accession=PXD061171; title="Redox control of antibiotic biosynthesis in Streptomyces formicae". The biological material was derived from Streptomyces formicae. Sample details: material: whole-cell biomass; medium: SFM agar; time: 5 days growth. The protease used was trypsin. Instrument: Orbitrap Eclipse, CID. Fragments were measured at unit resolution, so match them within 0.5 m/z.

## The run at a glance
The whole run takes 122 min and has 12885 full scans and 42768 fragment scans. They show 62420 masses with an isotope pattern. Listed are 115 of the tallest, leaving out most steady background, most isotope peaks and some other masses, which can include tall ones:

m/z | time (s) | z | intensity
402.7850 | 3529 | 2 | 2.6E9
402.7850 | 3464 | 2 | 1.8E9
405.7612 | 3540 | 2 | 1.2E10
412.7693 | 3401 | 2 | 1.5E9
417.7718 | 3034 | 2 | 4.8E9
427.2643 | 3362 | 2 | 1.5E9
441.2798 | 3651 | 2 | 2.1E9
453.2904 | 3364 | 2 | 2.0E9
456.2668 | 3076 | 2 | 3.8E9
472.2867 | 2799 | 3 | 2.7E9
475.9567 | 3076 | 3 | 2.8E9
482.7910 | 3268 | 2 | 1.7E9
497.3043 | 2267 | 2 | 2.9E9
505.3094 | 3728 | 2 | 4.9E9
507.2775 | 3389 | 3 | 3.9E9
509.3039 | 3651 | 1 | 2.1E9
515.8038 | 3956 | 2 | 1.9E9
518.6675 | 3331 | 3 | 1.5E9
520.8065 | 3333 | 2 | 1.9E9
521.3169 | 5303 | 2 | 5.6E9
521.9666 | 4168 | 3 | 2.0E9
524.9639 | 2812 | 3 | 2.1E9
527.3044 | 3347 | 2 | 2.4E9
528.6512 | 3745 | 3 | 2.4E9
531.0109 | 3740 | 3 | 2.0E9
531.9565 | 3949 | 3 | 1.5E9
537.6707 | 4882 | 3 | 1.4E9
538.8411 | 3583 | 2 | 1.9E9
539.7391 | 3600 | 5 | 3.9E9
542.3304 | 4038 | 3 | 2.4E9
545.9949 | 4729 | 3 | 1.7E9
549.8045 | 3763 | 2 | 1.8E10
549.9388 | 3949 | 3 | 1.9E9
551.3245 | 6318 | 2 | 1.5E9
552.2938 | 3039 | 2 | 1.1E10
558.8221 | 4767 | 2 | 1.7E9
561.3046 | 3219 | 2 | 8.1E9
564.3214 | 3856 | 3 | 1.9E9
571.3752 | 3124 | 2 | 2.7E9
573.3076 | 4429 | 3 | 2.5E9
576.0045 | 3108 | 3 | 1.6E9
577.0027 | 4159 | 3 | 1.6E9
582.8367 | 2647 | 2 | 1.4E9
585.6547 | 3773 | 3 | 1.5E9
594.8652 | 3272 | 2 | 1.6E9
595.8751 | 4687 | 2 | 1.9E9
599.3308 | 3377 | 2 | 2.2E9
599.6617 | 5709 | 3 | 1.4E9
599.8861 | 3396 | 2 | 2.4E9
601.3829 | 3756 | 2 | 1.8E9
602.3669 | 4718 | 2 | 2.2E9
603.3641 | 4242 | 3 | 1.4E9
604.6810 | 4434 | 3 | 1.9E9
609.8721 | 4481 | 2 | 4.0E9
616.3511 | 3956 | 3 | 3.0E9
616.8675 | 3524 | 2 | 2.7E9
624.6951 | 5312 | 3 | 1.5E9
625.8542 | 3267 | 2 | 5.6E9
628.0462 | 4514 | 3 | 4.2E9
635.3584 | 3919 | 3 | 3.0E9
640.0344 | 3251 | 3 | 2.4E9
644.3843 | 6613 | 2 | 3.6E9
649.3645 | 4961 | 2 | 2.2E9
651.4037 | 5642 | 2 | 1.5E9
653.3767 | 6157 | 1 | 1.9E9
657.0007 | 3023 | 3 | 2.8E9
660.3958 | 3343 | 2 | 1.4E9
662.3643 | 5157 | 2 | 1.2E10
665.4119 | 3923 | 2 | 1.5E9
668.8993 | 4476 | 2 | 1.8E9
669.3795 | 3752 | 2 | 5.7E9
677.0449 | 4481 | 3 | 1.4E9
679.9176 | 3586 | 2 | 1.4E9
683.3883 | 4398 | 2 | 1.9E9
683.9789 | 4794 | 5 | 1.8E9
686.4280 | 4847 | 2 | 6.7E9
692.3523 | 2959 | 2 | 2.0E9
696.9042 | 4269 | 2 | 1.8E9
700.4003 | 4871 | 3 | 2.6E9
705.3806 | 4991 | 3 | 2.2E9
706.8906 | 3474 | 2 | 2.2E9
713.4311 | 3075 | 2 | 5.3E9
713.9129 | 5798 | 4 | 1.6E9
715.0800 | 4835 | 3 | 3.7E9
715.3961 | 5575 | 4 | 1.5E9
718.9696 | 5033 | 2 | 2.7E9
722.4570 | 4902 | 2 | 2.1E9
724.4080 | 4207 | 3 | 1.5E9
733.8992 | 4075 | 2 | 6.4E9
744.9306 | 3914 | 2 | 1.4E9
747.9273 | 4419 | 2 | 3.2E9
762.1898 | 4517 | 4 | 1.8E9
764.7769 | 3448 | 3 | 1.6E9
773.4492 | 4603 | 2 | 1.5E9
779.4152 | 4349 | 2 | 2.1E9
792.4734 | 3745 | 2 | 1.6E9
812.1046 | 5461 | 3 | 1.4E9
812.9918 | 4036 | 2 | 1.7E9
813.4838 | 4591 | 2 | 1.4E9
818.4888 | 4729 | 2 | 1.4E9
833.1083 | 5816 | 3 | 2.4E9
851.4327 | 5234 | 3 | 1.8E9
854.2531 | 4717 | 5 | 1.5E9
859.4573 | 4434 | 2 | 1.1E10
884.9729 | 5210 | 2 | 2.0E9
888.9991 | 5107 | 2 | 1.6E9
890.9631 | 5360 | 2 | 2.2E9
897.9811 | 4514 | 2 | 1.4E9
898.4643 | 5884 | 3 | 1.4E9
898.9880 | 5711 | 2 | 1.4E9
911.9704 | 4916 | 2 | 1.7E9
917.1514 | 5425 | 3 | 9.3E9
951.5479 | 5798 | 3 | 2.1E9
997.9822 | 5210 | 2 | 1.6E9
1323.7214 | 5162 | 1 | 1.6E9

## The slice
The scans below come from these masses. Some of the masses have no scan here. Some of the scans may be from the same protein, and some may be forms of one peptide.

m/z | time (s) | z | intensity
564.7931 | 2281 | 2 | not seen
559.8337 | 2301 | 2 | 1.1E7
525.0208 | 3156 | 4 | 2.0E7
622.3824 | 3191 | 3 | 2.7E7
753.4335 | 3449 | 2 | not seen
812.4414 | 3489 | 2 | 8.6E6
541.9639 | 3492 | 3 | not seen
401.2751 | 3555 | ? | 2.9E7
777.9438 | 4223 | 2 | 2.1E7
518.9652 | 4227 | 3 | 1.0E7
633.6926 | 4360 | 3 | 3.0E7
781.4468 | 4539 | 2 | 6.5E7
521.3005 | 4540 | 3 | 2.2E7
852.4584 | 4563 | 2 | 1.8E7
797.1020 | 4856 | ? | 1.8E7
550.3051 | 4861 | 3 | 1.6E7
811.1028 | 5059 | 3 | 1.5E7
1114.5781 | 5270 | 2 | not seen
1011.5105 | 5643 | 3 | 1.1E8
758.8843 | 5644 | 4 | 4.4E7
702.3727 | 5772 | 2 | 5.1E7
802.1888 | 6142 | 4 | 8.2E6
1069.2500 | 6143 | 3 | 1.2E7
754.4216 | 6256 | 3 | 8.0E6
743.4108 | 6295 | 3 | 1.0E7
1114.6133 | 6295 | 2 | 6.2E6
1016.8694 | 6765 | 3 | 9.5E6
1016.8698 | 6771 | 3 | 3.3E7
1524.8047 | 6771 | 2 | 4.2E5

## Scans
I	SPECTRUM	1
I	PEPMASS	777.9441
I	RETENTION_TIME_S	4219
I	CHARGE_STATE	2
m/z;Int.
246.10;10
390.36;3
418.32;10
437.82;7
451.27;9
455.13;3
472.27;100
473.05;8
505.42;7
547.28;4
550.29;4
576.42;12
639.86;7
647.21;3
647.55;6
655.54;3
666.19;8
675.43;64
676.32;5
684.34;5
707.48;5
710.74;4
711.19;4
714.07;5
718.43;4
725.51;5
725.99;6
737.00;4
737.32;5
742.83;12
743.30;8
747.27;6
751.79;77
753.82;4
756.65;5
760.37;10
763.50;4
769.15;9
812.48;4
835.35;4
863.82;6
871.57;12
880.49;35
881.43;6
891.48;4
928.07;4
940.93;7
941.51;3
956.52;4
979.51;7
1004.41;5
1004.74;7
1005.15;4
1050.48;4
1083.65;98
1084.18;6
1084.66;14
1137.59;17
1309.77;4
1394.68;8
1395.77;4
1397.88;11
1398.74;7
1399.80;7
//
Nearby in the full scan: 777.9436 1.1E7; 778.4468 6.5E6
Assignment: (tmtpro)-LSAVPVPDPEAR
Certainty: confident, 99%
Source protein: Oligopeptide transport ATP-binding protein OppF (KY5_5215, A0A291QFJ7)
Assigned peaks:
246.10	y2
472.27	y4
684.34	y6
880.49	y8
979.51	y9
1050.48	y10
1137.59	y11
418.32	b1
505.42	b2
576.42	b3
675.43	b4
871.57	b6
1083.65	b8
1309.77	b10
390.36	a1
647.55	a4
769.15	p-18^2
676.32	b4 iso1
881.43	y8 iso1

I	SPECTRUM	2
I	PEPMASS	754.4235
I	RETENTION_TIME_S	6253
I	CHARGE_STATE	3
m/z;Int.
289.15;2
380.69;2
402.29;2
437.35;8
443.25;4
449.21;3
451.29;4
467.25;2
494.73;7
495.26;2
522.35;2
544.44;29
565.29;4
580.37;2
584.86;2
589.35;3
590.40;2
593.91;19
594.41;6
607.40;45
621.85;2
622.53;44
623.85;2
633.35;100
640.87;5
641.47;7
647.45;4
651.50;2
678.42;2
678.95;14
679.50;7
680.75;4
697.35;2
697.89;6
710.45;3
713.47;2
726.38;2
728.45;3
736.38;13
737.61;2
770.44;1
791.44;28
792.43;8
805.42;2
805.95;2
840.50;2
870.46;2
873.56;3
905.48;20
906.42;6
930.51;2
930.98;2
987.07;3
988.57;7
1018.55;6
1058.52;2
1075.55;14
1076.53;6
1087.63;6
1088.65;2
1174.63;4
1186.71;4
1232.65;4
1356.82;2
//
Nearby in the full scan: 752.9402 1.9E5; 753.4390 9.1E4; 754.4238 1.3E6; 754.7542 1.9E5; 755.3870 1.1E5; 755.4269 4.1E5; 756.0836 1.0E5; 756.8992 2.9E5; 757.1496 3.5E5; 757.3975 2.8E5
Assignment: (tmtpro)-VQDLLDVVGLNPEYINR
Certainty: confident, 99%
Source protein: Oligopeptide transport ATP-binding protein OppF (KY5_5215, A0A291QFJ7)
Assigned peaks:
289.15	y2
402.29	y3
565.29	y4
791.44	y6
905.48	y7
1018.55	y8
1075.55	y9
1174.63	y10
647.45	b3
873.56	b5
988.57	b6
1087.63	b7
544.44	b7^2
1186.71	b8
593.91	b8^2
622.53	b9^2
1356.82	b10
678.95	b10^2
736.38	b11^2
987.07	b15^2
792.43	y6 iso1
906.42	y7 iso1
1076.53	y9 iso1
1088.65	b7 iso1

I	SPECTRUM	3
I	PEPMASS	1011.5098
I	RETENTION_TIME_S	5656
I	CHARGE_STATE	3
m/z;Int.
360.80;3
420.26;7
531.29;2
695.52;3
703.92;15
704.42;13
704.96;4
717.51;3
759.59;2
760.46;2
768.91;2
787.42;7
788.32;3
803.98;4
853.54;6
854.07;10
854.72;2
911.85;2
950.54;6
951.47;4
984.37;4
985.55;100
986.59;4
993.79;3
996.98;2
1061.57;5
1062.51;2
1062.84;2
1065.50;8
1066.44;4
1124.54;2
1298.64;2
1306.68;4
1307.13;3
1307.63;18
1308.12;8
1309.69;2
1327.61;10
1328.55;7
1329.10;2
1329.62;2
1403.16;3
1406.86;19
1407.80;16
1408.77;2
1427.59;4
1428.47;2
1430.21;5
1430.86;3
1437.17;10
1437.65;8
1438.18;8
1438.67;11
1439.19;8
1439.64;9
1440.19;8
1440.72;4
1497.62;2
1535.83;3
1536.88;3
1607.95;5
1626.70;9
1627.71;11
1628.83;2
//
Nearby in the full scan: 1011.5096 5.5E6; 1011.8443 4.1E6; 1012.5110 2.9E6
Assignment: (tmtpro)-DGFYYDFDVAEPFTPEDLK(tmtpro)R
Certainty: confident, 99%
Source protein: Threonine--tRNA ligase (thrS, A0A291Q4A5)
Assigned peaks:
360.80	y3^2
1061.57	y6
531.29	y6^2
1406.86	y9
703.92	y9^2
1535.83	y10
1307.63	y19^2
420.26	b1
787.42	b4
950.54	b5
1065.50	b6
1327.61	b8
1497.62	b10
1626.70	b11
788.32	b4 iso1
951.47	b5 iso1
1062.51	y6 iso1
1066.44	b6 iso1
1328.55	b8 iso1
1407.80	y9 iso1
1536.88	y10 iso1

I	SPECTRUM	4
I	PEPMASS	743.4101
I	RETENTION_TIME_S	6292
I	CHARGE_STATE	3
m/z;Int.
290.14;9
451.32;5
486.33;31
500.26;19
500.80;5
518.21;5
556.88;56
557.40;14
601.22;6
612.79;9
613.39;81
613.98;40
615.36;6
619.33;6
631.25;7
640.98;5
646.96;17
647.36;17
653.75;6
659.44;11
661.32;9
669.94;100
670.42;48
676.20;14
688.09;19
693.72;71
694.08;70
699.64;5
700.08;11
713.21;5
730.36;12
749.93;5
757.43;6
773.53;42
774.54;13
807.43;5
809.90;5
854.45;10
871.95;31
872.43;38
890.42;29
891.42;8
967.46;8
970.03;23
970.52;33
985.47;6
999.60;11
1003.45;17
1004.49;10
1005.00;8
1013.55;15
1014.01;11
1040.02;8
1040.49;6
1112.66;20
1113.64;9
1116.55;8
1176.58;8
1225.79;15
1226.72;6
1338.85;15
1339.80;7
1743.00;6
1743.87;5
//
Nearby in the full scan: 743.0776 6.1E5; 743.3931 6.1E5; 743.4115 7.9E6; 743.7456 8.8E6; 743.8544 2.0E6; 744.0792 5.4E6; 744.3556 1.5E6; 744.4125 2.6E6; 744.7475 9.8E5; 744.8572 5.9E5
Assignment: (tmtpro)-GLALNPEIIIC(cam)DEPVSAL
Certainty: confident, 99%
Source protein: Oligopeptide transport ATP-binding protein OppF (KY5_5215, A0A291QFJ7)
Assigned peaks:
290.14	y3
486.33	y5
615.36	y6
730.36	y7
890.42	y8
1003.45	y9
1116.55	y10
659.44	b4
773.53	b5
999.60	b7
1112.66	b8
556.88	b8^2
1225.79	b9
613.39	b9^2
1338.85	b10
669.94	b10^2
749.93	b11^2
807.43	b12^2
1743.00	b13
871.95	b13^2
970.52	b15^2
1013.55	b16^2
985.47	y9-18
1040.02	b17-18^2
774.54	b5 iso1
891.42	y8 iso1
1004.49	y9 iso1
1113.64	b8 iso1
1226.72	b9 iso1
1339.80	b10 iso1
1743.87	b13 iso1

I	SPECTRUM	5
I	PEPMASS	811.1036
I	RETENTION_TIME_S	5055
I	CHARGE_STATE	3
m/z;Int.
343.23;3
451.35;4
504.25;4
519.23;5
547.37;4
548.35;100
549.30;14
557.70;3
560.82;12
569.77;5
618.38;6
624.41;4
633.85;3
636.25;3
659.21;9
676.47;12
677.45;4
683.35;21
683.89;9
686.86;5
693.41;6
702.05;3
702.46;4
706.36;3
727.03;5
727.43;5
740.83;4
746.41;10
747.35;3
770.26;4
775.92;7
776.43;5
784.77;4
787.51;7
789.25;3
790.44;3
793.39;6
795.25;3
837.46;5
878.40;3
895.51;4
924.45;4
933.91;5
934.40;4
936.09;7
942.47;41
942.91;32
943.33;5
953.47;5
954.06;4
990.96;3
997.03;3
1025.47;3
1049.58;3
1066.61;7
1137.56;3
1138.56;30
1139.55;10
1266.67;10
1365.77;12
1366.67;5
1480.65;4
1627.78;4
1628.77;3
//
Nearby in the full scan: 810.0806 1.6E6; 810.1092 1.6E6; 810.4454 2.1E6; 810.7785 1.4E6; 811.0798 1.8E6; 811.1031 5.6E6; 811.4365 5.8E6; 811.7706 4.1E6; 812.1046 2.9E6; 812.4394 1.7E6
Assignment: (tmtpro)-SWQMSTIQVDFQQPK(tmtpro)
Certainty: confident, 99%
Source protein: Threonine--tRNA ligase (thrS, A0A291Q4A5)
Assigned peaks:
451.35	y1
548.35	y2
676.47	y3
1066.61	y6
706.36	b3
837.46	b4
924.45	b5
1025.47	b6
1138.56	b7
569.77	b7^2
1266.67	b8
633.85	b8^2
1365.77	b9
683.35	b9^2
1480.65	b10
740.83	b10^2
1627.78	b11
878.40	b12^2
942.47	b13^2
990.96	b14^2
787.51	y4-17
1049.58	y6-17
746.41	y10-17^2
560.82	b7-18^2
549.30	y2 iso1
677.45	y3 iso1
1139.55	b7 iso1
1366.67	b9 iso1
1628.77	b11 iso1

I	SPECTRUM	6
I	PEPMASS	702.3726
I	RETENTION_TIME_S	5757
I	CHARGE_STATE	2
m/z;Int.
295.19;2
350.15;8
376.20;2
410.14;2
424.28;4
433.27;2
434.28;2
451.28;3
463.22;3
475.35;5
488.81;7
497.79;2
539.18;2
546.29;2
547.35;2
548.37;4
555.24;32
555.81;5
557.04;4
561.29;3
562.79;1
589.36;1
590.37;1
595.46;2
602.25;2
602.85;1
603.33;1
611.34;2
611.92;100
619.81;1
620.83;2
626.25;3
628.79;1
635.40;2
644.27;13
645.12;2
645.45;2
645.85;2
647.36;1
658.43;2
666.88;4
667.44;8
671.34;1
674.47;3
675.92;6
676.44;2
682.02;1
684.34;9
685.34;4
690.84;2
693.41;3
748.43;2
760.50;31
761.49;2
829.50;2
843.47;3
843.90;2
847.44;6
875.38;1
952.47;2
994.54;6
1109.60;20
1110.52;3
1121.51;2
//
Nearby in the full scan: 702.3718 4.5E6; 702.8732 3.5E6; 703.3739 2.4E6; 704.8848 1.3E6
Assignment: (tmtpro)-AVDGISFDLY
Certainty: confident, 99%
Source protein: Oligopeptide transport ATP-binding protein OppF (KY5_5215, A0A291QFJ7)
Assigned peaks:
295.19	y2
410.14	y3
644.27	y5
475.35	b2
760.50	b5
847.44	b6
994.54	b7
1109.60	b8
539.18	y4-18
626.25	y5-18
829.50	b6-18
693.41	p-18^2
645.12	y5 iso1
761.49	b5 iso1
1110.52	b8 iso1

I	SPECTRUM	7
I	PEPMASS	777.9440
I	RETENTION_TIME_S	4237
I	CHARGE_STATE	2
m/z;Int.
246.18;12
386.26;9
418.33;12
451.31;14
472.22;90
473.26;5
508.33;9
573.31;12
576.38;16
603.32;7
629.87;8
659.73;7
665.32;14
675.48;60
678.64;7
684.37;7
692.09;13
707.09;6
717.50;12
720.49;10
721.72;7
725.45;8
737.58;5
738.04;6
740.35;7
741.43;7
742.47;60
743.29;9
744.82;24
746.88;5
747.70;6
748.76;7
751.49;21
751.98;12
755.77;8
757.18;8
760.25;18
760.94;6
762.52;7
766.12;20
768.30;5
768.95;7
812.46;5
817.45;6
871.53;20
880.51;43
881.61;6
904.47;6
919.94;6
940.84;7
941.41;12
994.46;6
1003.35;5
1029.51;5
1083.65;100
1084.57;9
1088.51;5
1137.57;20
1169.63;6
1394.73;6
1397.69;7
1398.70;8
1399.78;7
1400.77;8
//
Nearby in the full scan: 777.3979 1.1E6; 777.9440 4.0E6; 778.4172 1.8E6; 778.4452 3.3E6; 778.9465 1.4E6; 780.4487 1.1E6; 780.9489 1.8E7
Same precursor as scan 1 and at about the same time. Shared peaks include that scan's b4, b6, b8, y2, y4, y6, y8 and y11.
Assignment: (tmtpro)-LSAVPVPDPEAR
Certainty: confident, 99%
Source protein: Oligopeptide transport ATP-binding protein OppF (KY5_5215, A0A291QFJ7)
Assigned peaks:
246.18	y2
472.22	y4
684.37	y6
880.51	y8
1137.57	y11
418.33	b1
576.38	b3
675.48	b4
871.53	b6
1083.65	b8
768.95	p-18^2
473.26	y4 iso1
881.61	y8 iso1
1084.57	b8 iso1

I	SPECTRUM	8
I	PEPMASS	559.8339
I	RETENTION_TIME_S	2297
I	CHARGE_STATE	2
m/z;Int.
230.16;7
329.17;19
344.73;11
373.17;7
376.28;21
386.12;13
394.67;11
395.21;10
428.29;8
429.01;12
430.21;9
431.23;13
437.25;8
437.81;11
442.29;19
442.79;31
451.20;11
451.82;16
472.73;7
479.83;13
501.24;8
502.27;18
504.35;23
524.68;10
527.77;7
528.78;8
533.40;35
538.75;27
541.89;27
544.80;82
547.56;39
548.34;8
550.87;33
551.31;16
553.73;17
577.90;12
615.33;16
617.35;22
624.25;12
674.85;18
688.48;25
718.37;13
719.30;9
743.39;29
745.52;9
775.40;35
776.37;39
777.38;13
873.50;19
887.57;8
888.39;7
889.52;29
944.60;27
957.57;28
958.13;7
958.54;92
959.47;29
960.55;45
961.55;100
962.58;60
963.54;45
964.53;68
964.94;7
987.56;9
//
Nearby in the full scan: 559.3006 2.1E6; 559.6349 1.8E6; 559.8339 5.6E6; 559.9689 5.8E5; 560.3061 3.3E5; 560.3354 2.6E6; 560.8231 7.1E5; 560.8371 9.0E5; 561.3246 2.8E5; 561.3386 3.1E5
Assignment: (tmtpro)-AQIAGQAR
Certainty: probable, 90%
Source protein: Transcriptional regulator, GntR family (KY5_1603c, A0A291Q4H2)
Assigned peaks:
431.23	y4
502.27	y5
615.33	y6
743.39	y7
376.28	b1
504.35	b2
617.35	b3
688.48	b4
745.52	b5
873.50	b6
944.60	b7
550.87	p-18^2

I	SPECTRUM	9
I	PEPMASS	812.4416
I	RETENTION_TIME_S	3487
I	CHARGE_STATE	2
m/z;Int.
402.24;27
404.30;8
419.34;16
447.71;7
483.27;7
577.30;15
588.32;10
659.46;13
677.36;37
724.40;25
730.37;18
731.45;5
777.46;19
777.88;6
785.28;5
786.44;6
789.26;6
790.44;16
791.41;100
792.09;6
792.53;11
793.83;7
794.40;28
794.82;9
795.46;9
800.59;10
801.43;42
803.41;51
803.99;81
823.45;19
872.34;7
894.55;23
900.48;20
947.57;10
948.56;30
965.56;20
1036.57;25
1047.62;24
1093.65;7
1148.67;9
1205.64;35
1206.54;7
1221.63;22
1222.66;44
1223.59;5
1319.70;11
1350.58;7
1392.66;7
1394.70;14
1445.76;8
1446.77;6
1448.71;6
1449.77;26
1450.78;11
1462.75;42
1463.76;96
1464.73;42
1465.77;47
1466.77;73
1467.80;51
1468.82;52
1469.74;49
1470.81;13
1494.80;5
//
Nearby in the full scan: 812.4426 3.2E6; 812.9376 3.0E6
Assignment: (tmtpro)-NGTFVAAAGEGAVR
Certainty: confident, 99%
Source protein: Transcriptional regulator, GntR family (KY5_1603c, A0A291Q4H2)
Assigned peaks:
402.24	y4
588.32	y6
659.46	y7
730.37	y8
801.43	y9
900.48	y10
1047.62	y11
1148.67	y12
1205.64	y13
419.34	b1
577.30	b3
724.40	b4
823.45	b5
894.55	b6
965.56	b7
1036.57	b8
1093.65	b9
1222.66	b10
1350.58	b12
1449.77	b13
947.57	b7-18
948.56	b7-17
803.41	p-18^2
731.45	y8 iso1
1206.54	y13 iso1
1223.59	b10 iso1
1450.78	b13 iso1

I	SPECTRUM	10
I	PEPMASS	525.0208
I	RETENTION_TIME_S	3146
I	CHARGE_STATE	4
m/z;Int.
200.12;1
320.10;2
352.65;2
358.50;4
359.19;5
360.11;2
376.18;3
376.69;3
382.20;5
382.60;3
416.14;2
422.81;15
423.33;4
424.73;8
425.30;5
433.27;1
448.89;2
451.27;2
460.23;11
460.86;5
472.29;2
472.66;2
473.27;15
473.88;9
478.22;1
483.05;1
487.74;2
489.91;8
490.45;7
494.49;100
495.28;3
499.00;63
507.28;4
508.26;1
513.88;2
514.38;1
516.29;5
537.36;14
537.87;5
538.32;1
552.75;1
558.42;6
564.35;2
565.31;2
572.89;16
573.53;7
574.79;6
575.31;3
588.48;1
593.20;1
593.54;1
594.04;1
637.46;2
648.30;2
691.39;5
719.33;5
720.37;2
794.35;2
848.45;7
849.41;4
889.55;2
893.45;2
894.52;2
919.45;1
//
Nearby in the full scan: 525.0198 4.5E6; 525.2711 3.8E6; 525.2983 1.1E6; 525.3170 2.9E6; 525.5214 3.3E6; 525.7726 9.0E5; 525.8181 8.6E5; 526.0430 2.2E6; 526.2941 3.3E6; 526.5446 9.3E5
Assignment: not identified

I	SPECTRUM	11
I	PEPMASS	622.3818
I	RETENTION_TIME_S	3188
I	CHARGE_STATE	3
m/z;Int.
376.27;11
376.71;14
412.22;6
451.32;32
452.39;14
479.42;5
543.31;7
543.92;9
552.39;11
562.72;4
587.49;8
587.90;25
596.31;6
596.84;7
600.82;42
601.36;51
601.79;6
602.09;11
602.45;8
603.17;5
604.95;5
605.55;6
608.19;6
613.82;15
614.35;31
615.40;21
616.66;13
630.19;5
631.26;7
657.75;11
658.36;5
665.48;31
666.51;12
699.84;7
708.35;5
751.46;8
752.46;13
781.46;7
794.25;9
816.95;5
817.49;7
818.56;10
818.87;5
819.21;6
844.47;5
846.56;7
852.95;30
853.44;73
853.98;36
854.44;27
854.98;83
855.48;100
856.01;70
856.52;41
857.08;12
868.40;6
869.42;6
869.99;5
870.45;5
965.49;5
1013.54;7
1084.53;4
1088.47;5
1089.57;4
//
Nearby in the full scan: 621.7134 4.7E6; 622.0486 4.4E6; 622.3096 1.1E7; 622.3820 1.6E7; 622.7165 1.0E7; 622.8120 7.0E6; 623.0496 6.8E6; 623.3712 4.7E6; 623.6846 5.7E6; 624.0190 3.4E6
Assignment: (tmtpro)-YK(tmtpro)GQDITK(tmtpro)
Certainty: probable, 90%
Source protein: Oligopeptide transport ATP-binding protein OppF (KY5_5215, A0A291QFJ7)
Assigned peaks:
451.32	y1
552.39	y2
665.48	y3
965.49	y6
543.31	b4^2
600.82	b5^2
657.75	b6^2
616.66	p-18^3
666.51	y3 iso1

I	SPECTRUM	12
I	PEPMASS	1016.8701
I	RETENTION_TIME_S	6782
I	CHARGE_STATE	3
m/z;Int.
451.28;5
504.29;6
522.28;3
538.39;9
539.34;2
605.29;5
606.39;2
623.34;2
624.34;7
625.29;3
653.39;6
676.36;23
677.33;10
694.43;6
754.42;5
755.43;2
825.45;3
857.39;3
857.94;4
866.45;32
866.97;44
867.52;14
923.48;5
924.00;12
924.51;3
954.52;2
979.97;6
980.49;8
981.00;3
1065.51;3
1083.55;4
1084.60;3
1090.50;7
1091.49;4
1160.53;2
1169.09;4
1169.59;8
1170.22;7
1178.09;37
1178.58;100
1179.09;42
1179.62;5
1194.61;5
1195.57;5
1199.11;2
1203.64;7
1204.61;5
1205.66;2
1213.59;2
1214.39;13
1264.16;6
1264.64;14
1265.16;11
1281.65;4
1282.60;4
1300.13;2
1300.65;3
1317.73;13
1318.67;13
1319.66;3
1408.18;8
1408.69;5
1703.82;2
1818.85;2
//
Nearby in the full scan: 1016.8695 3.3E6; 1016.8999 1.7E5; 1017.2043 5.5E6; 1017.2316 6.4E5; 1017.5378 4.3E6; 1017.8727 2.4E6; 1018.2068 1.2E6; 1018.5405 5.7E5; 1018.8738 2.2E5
Assignment: M(ox)SSSITAPEGIINPPIDELLEATDSK(tmtpro)
Certainty: probable, 90%
Source protein: DNA-directed RNA polymerase subunit omega (rpoZ, A0A291Q3J2)
Assigned peaks:
451.28	y1
538.39	y2
653.39	y3
754.42	y4
825.45	y5
954.52	y6
866.97	y13^2
923.48	y14^2
980.49	y15^2
1178.58	y19^2
1264.64	y21^2
522.28	b5
623.34	b6
694.43	b7
1090.50	b11
1203.64	b12
1317.73	b13
504.29	b5-18
605.29	b6-18
676.36	b7-18
1300.65	b13-17
1169.59	y19-17^2 or y19-18^2
539.34	y2 iso1
606.39	b6-18 iso1
677.33	b7-18 iso1
755.43	y4 iso1
1091.49	b11 iso1
1204.61	b12 iso1
1318.67	b13 iso1

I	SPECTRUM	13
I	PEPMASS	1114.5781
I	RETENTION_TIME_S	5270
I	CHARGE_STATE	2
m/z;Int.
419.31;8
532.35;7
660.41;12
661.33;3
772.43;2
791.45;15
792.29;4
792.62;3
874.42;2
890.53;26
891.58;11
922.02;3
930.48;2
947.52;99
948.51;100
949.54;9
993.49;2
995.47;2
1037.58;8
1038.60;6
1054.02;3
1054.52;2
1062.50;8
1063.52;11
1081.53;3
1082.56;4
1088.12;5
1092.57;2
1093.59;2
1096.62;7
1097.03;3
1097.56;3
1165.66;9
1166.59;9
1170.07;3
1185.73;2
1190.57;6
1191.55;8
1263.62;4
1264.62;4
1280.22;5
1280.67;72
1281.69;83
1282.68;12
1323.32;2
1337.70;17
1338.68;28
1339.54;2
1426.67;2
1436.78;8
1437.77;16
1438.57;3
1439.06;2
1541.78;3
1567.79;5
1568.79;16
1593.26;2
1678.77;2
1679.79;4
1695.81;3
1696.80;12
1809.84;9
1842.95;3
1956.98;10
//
Assignment: (tmtpro)-NIQMVFQ(deam)DPYTSLNPR
Certainty: likely, 80%
Not ruled out: (tmtpro)-NIQ(deam)MVFQDPYTSLNPR (unlikely, 10%)
Source protein: Oligopeptide transport ATP-binding protein OppF (KY5_5215, A0A291QFJ7)
Assigned peaks under the best match:
947.52	y8
1062.50	y9
1191.55	y10
1338.68	y11
1437.77	y12
1568.79	y13
1696.80	y14
1809.84	y15
419.31	b1
532.35	b2
660.41	b3
791.45	b4
890.53	b5
1037.58	b6
1166.59	b7
1281.69	b8
1541.78	b10
1842.95	b13
1956.98	b14
930.48	y8-17
1678.77	y14-18
1679.79	y14-17
1263.62	b8-18
1264.62	b8-17
661.33	b3 iso1
792.29	b4 iso1
891.58	b5 iso1
1038.60	b6 iso1
1282.68	b8 iso1
1339.54	y11 iso1
1438.57	y12 iso1

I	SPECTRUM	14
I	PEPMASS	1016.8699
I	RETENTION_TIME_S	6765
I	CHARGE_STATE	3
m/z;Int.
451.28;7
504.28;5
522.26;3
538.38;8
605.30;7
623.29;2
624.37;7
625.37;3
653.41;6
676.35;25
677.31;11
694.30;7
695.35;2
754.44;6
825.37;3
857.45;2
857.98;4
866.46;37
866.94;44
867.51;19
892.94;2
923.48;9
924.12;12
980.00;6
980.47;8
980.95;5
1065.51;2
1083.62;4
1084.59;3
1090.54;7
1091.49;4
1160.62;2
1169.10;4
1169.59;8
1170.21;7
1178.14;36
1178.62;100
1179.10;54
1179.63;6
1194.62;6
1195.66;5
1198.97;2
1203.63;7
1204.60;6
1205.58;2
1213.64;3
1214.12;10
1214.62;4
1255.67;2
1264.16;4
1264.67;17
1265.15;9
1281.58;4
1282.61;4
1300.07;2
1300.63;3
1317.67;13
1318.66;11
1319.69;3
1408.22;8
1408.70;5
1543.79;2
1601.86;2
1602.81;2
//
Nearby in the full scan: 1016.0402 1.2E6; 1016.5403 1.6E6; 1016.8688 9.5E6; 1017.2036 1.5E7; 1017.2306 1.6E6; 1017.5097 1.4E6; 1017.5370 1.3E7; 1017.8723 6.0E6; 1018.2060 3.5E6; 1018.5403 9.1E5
The same precursor as scan 12 and at about the same time. Shared peaks include scan 12's y3, y4, y5, y13^2, y14^2, y15^2, y19^2 and y21^2.
Assignment: M(ox)SSSITAPEGIINPPIDELLEATDSK(tmtpro)
Certainty: probable, 90%
Source protein: DNA-directed RNA polymerase subunit omega (rpoZ, A0A291Q3J2)
Assigned peaks:
451.28	y1
538.38	y2
653.41	y3
754.44	y4
825.37	y5
866.94	y13^2
923.48	y14^2
980.00	y15^2
1178.62	y19^2
1214.12	y20^2
1264.67	y21^2
522.26	b5
623.29	b6
694.30	b7
1090.54	b11
1203.63	b12
1317.67	b13
504.28	b5-18
605.30	b6-18
676.35	b7-18
1300.63	b13-17
1169.59	y19-17^2 or y19-18^2
677.31	b7-18 iso1
695.35	b7 iso1
1091.49	b11 iso1
1204.60	b12 iso1
1318.66	b13 iso1

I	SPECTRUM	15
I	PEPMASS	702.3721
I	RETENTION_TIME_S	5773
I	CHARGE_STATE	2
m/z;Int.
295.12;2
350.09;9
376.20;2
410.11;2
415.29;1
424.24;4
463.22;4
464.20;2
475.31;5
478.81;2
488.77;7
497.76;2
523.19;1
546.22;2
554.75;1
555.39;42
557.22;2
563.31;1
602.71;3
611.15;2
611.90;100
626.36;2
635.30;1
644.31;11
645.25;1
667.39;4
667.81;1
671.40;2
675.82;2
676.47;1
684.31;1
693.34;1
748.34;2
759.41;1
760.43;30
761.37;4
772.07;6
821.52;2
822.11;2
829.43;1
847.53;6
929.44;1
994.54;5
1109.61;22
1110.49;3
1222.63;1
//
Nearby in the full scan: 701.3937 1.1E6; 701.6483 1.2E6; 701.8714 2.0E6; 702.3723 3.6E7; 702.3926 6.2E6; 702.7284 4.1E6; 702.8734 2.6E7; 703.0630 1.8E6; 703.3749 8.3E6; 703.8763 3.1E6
The same precursor as scan 6 and at about the same time. Shared peaks include scan 6's b2, b5, b6, b7, b8, y2 and y5.
Assignment: (tmtpro)-AVDGISFDLY
Certainty: confident, 99%
Source protein: Oligopeptide transport ATP-binding protein OppF (KY5_5215, A0A291QFJ7)
Assigned peaks:
295.12	y2
557.22	y4
644.31	y5
376.20	b1
475.31	b2
760.43	b5
847.53	b6
994.54	b7
1109.61	b8
1222.63	b9
645.25	y5 iso1
761.37	b5 iso1
1110.49	b8 iso1

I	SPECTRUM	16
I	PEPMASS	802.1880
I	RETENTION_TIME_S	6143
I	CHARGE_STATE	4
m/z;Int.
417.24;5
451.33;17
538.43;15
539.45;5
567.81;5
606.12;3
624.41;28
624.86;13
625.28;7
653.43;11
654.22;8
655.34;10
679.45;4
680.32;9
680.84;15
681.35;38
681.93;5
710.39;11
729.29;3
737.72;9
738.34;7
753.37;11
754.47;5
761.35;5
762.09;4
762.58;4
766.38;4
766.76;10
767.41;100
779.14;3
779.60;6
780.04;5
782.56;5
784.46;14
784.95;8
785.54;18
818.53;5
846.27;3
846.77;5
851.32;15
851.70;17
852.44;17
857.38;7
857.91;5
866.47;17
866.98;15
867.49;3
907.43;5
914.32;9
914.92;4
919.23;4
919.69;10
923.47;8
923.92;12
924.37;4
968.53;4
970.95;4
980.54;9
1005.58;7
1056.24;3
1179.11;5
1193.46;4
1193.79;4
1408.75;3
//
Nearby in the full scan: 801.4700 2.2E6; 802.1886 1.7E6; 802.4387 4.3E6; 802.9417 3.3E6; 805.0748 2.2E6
Against scan 12, the neutral mass is about 157.13 Da heavier. Recurring here: scan 12's y1, y2, y3, y13^2 and y14^2. Moved by the same mass: scan 12's b5 to 679.45 (b4 here).
Assignment: (tmtpro)-SSSITAPEGIINPPIDELLEATDSK(tmtpro)
Certainty: probable, 90%
Source protein: DNA-directed RNA polymerase subunit omega (rpoZ, A0A291Q3J2)
Assigned peaks:
451.33	y1
538.43	y2
653.43	y3
655.34	y9^2
866.47	y13^2
923.92	y14^2
679.45	b4
624.41	b10^2
681.35	b11^2
539.45	y2 iso1

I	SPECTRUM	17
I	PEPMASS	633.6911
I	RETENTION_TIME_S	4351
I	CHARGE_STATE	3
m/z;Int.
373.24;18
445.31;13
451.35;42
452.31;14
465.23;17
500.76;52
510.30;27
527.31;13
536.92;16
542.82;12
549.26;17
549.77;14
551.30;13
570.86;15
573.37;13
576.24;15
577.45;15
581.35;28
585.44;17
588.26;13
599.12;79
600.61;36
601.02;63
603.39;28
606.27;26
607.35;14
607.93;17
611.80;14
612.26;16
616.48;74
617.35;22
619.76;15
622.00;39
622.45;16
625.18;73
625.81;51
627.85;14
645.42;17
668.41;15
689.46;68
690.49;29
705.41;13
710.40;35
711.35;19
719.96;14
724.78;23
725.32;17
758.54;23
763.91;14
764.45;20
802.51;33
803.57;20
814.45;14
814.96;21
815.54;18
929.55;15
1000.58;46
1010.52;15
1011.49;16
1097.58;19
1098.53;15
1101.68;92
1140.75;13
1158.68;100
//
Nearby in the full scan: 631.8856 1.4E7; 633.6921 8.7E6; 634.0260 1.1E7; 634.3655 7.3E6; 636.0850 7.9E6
Assignment: (tmtpro)-LGTILSGGSVEAHTPR
Certainty: probable, 90%
Source protein: Ribosomal protein uS12 methylthiotransferase RimO (rimO, A0A291QH62)
Assigned peaks:
373.24	y3
510.30	y4
581.35	y5
710.40	y6
1010.52	y10
1097.58	y11
549.26	y11^2
689.46	b4
802.51	b5
763.91	b13^2
814.45	b14^2
627.85	p-18^3
690.49	b4 iso1
711.35	y6 iso1
803.57	b5 iso1
1098.53	y11 iso1

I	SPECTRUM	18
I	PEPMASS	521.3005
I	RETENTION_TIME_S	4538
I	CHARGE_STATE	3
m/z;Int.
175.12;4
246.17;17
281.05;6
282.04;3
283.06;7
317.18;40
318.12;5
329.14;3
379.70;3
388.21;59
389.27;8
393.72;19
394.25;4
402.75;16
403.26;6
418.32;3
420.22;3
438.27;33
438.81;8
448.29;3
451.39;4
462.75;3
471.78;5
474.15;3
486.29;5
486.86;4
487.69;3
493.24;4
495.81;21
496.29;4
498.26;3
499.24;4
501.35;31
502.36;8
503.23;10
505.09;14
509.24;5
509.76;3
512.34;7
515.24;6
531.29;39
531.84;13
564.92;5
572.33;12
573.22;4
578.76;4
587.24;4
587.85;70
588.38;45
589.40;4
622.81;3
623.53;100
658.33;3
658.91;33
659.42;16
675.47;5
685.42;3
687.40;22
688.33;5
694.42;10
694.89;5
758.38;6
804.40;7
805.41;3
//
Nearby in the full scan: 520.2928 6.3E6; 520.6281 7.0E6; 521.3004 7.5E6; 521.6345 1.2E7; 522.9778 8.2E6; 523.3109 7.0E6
Assignment: (tmtpro)-LGLSEADALAAAR
Certainty: confident, 99%
Source protein: Transcriptional regulator, GntR family (KY5_1603c, A0A291Q4H2)
Assigned peaks:
175.12	y1
246.17	y2
317.18	y3
388.21	y4
501.35	y5
572.33	y6
687.40	y7
758.38	y8
379.70	y8^2
418.32	b1
588.38	b3
675.47	b4
804.40	b5
402.75	b5^2
438.27	b6^2
495.81	b7^2
531.29	b8^2
587.85	b9^2
623.53	b10^2
658.91	b11^2
694.42	b12^2
389.27	y4 iso1
502.36	y5 iso1
573.22	y6 iso1
589.40	b3 iso1
688.33	y7 iso1
805.41	b5 iso1

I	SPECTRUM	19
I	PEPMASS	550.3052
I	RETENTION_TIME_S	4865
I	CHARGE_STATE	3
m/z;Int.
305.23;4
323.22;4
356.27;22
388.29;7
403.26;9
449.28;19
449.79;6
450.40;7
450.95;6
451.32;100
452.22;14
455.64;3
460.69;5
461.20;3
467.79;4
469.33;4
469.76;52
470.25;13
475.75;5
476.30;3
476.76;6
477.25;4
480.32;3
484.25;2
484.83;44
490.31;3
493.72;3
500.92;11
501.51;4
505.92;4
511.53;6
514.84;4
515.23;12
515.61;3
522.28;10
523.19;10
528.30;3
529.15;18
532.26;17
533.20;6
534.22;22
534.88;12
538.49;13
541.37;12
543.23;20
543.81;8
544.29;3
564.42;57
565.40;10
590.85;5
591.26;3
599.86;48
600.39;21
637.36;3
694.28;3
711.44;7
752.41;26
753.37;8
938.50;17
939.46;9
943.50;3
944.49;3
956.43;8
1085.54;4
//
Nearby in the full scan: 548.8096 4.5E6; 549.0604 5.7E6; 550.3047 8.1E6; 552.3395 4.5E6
Assignment: (tmtpro)-ANFDWM(ox)LK(tmtpro)
Certainty: confident, 99%
Source protein: Multi-component regulatory system-10, containing roadblock/LC7 domain (KY5_1429c, A0A291Q4M1)
Assigned peaks:
451.32	y1
564.42	y2
711.44	y3
356.27	y3^2
449.28	y4^2
490.31	b2
752.41	b4
938.50	b5
469.76	b5^2
1085.54	b6
543.23	b6^2
599.86	b7^2
534.22	b6-18^2
452.22	y1 iso1
565.40	y2 iso1
753.37	b4 iso1
939.46	b5 iso1

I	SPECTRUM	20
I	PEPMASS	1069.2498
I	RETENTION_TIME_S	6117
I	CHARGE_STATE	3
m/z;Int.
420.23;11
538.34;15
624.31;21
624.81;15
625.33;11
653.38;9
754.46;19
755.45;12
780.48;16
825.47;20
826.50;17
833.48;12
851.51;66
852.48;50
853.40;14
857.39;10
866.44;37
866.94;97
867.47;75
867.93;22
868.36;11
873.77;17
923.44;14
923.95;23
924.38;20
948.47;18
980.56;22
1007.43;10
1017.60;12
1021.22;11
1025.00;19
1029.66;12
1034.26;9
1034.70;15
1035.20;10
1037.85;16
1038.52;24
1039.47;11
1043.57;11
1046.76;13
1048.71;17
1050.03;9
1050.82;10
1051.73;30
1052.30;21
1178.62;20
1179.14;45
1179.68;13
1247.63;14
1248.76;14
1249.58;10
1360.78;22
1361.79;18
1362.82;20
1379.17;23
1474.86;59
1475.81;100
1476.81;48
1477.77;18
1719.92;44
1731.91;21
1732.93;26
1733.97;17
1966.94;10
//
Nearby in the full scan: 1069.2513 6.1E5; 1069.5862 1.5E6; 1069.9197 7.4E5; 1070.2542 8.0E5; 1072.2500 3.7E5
Same neutral mass as scan 16, at another charge and at about the same time. Recurring here: scan 16's b10^2, y2, y3, y13^2 and y14^2.
Assignment: (tmtpro)-SSSITAPEGIINPPIDELLEATDSK(tmtpro)
Certainty: probable, 90%
Source protein: DNA-directed RNA polymerase subunit omega (rpoZ, A0A291Q3J2)
Assigned peaks:
538.34	y2
653.38	y3
754.46	y4
825.47	y5
1731.91	y13
866.94	y13^2
923.95	y14^2
1178.62	y19^2
780.48	b5
851.51	b6
948.47	b7
1247.63	b10
624.31	b10^2
1360.78	b11
1474.86	b12
833.48	b6-18
755.45	y4 iso1
1248.76	b10 iso1
1361.79	b11 iso1
1732.93	y13 iso1

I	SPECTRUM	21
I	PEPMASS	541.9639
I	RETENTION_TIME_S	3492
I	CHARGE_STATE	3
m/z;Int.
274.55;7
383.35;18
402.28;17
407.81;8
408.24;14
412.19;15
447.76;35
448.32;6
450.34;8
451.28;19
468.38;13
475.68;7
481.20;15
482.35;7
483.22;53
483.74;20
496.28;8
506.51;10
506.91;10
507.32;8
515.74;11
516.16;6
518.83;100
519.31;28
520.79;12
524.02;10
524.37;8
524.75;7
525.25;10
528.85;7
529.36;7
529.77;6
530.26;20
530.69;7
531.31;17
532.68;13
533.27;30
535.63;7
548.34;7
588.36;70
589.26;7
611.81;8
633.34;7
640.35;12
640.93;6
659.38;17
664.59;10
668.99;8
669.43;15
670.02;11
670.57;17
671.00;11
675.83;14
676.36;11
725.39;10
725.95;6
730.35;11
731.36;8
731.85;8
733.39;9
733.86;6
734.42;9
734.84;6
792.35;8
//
The same neutral mass as scan 9, in a different charge state and at about the same time. Shared peaks include that scan's y4, y6, y7 and y8.
Assignment: (tmtpro)-NGTFVAAAGEGAVR
Certainty: confident, 99%
Source protein: Transcriptional regulator, GntR family (KY5_1603c, A0A291Q4H2)
Assigned peaks:
402.28	y4
531.31	y5
588.36	y6
659.38	y7
730.35	y8
524.37	y11^2
447.76	b6^2
483.22	b7^2
518.83	b8^2
611.81	b10^2
640.35	b11^2
675.83	b12^2
725.39	b13^2
448.32	a2
589.26	y6 iso1

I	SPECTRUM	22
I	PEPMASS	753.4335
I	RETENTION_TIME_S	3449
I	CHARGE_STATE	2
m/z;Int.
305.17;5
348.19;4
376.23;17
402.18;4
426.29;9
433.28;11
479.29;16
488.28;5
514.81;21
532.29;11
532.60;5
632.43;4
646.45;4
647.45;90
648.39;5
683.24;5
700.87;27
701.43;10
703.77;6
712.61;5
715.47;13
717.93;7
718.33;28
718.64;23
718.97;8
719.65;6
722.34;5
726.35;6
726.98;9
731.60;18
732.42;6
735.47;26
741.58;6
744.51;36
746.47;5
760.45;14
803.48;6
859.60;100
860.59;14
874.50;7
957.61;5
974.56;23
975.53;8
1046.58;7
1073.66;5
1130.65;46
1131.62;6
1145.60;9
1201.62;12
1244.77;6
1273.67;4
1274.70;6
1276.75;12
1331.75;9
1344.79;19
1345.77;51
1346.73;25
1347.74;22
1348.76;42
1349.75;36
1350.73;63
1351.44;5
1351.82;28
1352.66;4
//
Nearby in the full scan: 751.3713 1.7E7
Assignment: (tmtpro)-AGVDVGATAVVSR
Certainty: confident, 99%
Source protein: N-acetyltransferase domain-containing protein (KY5_3912c, A0A291QAV0)
Assigned peaks:
632.43	y6
760.45	y8
859.60	y9
974.56	y10
1073.66	y11
1130.65	y12
376.23	b1
433.28	b2
532.29	b3
647.45	b4
746.47	b5
803.48	b6
874.50	b7
1046.58	b9
1145.60	b10
1244.77	b11
1331.75	b12
348.19	a1
744.51	p-18^2
648.39	b4 iso1
860.59	y9 iso1
1131.62	y12 iso1

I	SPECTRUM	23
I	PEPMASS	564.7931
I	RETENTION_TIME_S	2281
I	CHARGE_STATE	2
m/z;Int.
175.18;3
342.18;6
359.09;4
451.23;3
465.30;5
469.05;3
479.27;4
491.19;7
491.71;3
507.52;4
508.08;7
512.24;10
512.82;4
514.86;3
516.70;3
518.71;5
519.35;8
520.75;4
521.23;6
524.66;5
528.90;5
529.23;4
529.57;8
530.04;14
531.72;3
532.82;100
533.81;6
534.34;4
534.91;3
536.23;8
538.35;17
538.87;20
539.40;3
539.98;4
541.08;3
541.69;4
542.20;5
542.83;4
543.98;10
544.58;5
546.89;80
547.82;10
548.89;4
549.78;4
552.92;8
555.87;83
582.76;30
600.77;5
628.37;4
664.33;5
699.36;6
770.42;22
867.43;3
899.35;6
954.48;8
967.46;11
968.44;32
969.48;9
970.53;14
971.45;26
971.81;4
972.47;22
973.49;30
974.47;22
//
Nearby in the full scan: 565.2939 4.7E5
Assignment: (tmtpro)-C(cam)YAAPSR
Certainty: probable, 90%
Source protein: N-acetyltransferase domain-containing protein (KY5_3912c, A0A291QAV0)
Assigned peaks:
175.18	y1
359.09	y3
664.33	y6
465.30	b1
628.37	b2
699.36	b3
770.42	b4
867.43	b5
954.48	b6
342.18	y3-17
555.87	p-18^2

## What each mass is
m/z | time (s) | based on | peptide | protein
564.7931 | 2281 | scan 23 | (tmtpro)-C(cam)YAAPSR | N-acetyltransferase domain-containing protein (A0A291QAV0)
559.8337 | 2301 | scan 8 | (tmtpro)-AQIAGQAR | Transcriptional regulator, GntR family (A0A291Q4H2)
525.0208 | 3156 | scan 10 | unassigned | -
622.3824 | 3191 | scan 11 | (tmtpro)-YK(tmtpro)GQDITK(tmtpro) | Oligopeptide transport ATP-binding protein OppF (A0A291QFJ7)
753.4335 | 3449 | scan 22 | (tmtpro)-AGVDVGATAVVSR | N-acetyltransferase domain-containing protein (A0A291QAV0)
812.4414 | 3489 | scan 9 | (tmtpro)-NGTFVAAAGEGAVR | Transcriptional regulator, GntR family (A0A291Q4H2)
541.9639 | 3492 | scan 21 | (tmtpro)-NGTFVAAAGEGAVR | Transcriptional regulator, GntR family (A0A291Q4H2)
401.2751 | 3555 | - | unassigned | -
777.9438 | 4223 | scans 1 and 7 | (tmtpro)-LSAVPVPDPEAR | Oligopeptide transport ATP-binding protein OppF (A0A291QFJ7)
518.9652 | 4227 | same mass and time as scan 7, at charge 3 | (tmtpro)-LSAVPVPDPEAR | Oligopeptide transport ATP-binding protein OppF (A0A291QFJ7)
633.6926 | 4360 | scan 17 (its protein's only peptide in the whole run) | (tmtpro)-LGTILSGGSVEAHTPR | rimO (rests on one peptide)
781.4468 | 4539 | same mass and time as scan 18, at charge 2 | (tmtpro)-LGLSEADALAAAR | Transcriptional regulator, GntR family (A0A291Q4H2)
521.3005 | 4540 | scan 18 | (tmtpro)-LGLSEADALAAAR | Transcriptional regulator, GntR family (A0A291Q4H2)
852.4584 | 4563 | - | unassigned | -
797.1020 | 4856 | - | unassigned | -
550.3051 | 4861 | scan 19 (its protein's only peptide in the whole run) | (tmtpro)-ANFDWM(ox)LK(tmtpro) | Multi-component regulatory system-10, containing roadblock/LC7 domain (A0A291Q4M1) (rests on one peptide)
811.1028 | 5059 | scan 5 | (tmtpro)-SWQMSTIQVDFQQPK(tmtpro) | thrS
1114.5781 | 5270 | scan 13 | (tmtpro)-NIQMVFQ(deam)DPYTSLNPR (uncertain) | Oligopeptide transport ATP-binding protein OppF (A0A291QFJ7)
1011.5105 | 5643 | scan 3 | (tmtpro)-DGFYYDFDVAEPFTPEDLK(tmtpro)R | thrS
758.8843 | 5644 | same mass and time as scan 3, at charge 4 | (tmtpro)-DGFYYDFDVAEPFTPEDLK(tmtpro)R | thrS
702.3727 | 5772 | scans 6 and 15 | (tmtpro)-AVDGISFDLY | Oligopeptide transport ATP-binding protein OppF (A0A291QFJ7)
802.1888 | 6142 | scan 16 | (tmtpro)-SSSITAPEGIINPPIDELLEATDSK(tmtpro) | rpoZ
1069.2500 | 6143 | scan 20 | (tmtpro)-SSSITAPEGIINPPIDELLEATDSK(tmtpro) | rpoZ
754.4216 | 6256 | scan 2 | (tmtpro)-VQDLLDVVGLNPEYINR | Oligopeptide transport ATP-binding protein OppF (A0A291QFJ7)
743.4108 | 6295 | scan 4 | (tmtpro)-GLALNPEIIIC(cam)DEPVSAL | Oligopeptide transport ATP-binding protein OppF (A0A291QFJ7)
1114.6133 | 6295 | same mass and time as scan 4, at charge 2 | (tmtpro)-GLALNPEIIIC(cam)DEPVSAL | Oligopeptide transport ATP-binding protein OppF (A0A291QFJ7)
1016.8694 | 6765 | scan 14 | M(ox)SSSITAPEGIINPPIDELLEATDSK(tmtpro) | rpoZ
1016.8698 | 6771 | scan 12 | M(ox)SSSITAPEGIINPPIDELLEATDSK(tmtpro) | rpoZ
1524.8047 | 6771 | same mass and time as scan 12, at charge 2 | M(ox)SSSITAPEGIINPPIDELLEATDSK(tmtpro) | rpoZ

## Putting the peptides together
- Scans 1, 2, 4, 6, 7, 11, 13 and 15: 6 peptides of Oligopeptide transport ATP-binding protein OppF (KY5_5215, A0A291QFJ7). These scans cover residues 75-84, 119-126, 138-153, 180-196, 214-231 and 301-312 of its 384 residues.
- Scans 3 and 5: 2 peptides of Threonine--tRNA ligase (thrS, A0A291Q4A5). These scans cover residues 100-119 and 499-513 of its 660 residues.
- Scans 8, 9, 18 and 21: 3 peptides of Transcriptional regulator, GntR family (KY5_1603c, A0A291Q4H2). These scans cover residues 21-28, 74-87 and 103-115 of its 126 residues.
- Scans 12, 14, 16 and 20: 2 peptides of DNA-directed RNA polymerase subunit omega (rpoZ, A0A291Q3J2). These scans cover residues 1-26 of its 90 residues.
- Scans 22 and 23: 2 peptides of N-acetyltransferase domain-containing protein (KY5_3912c, A0A291QAV0). These scans cover residues 95-107 and 178-184 of its 208 residues.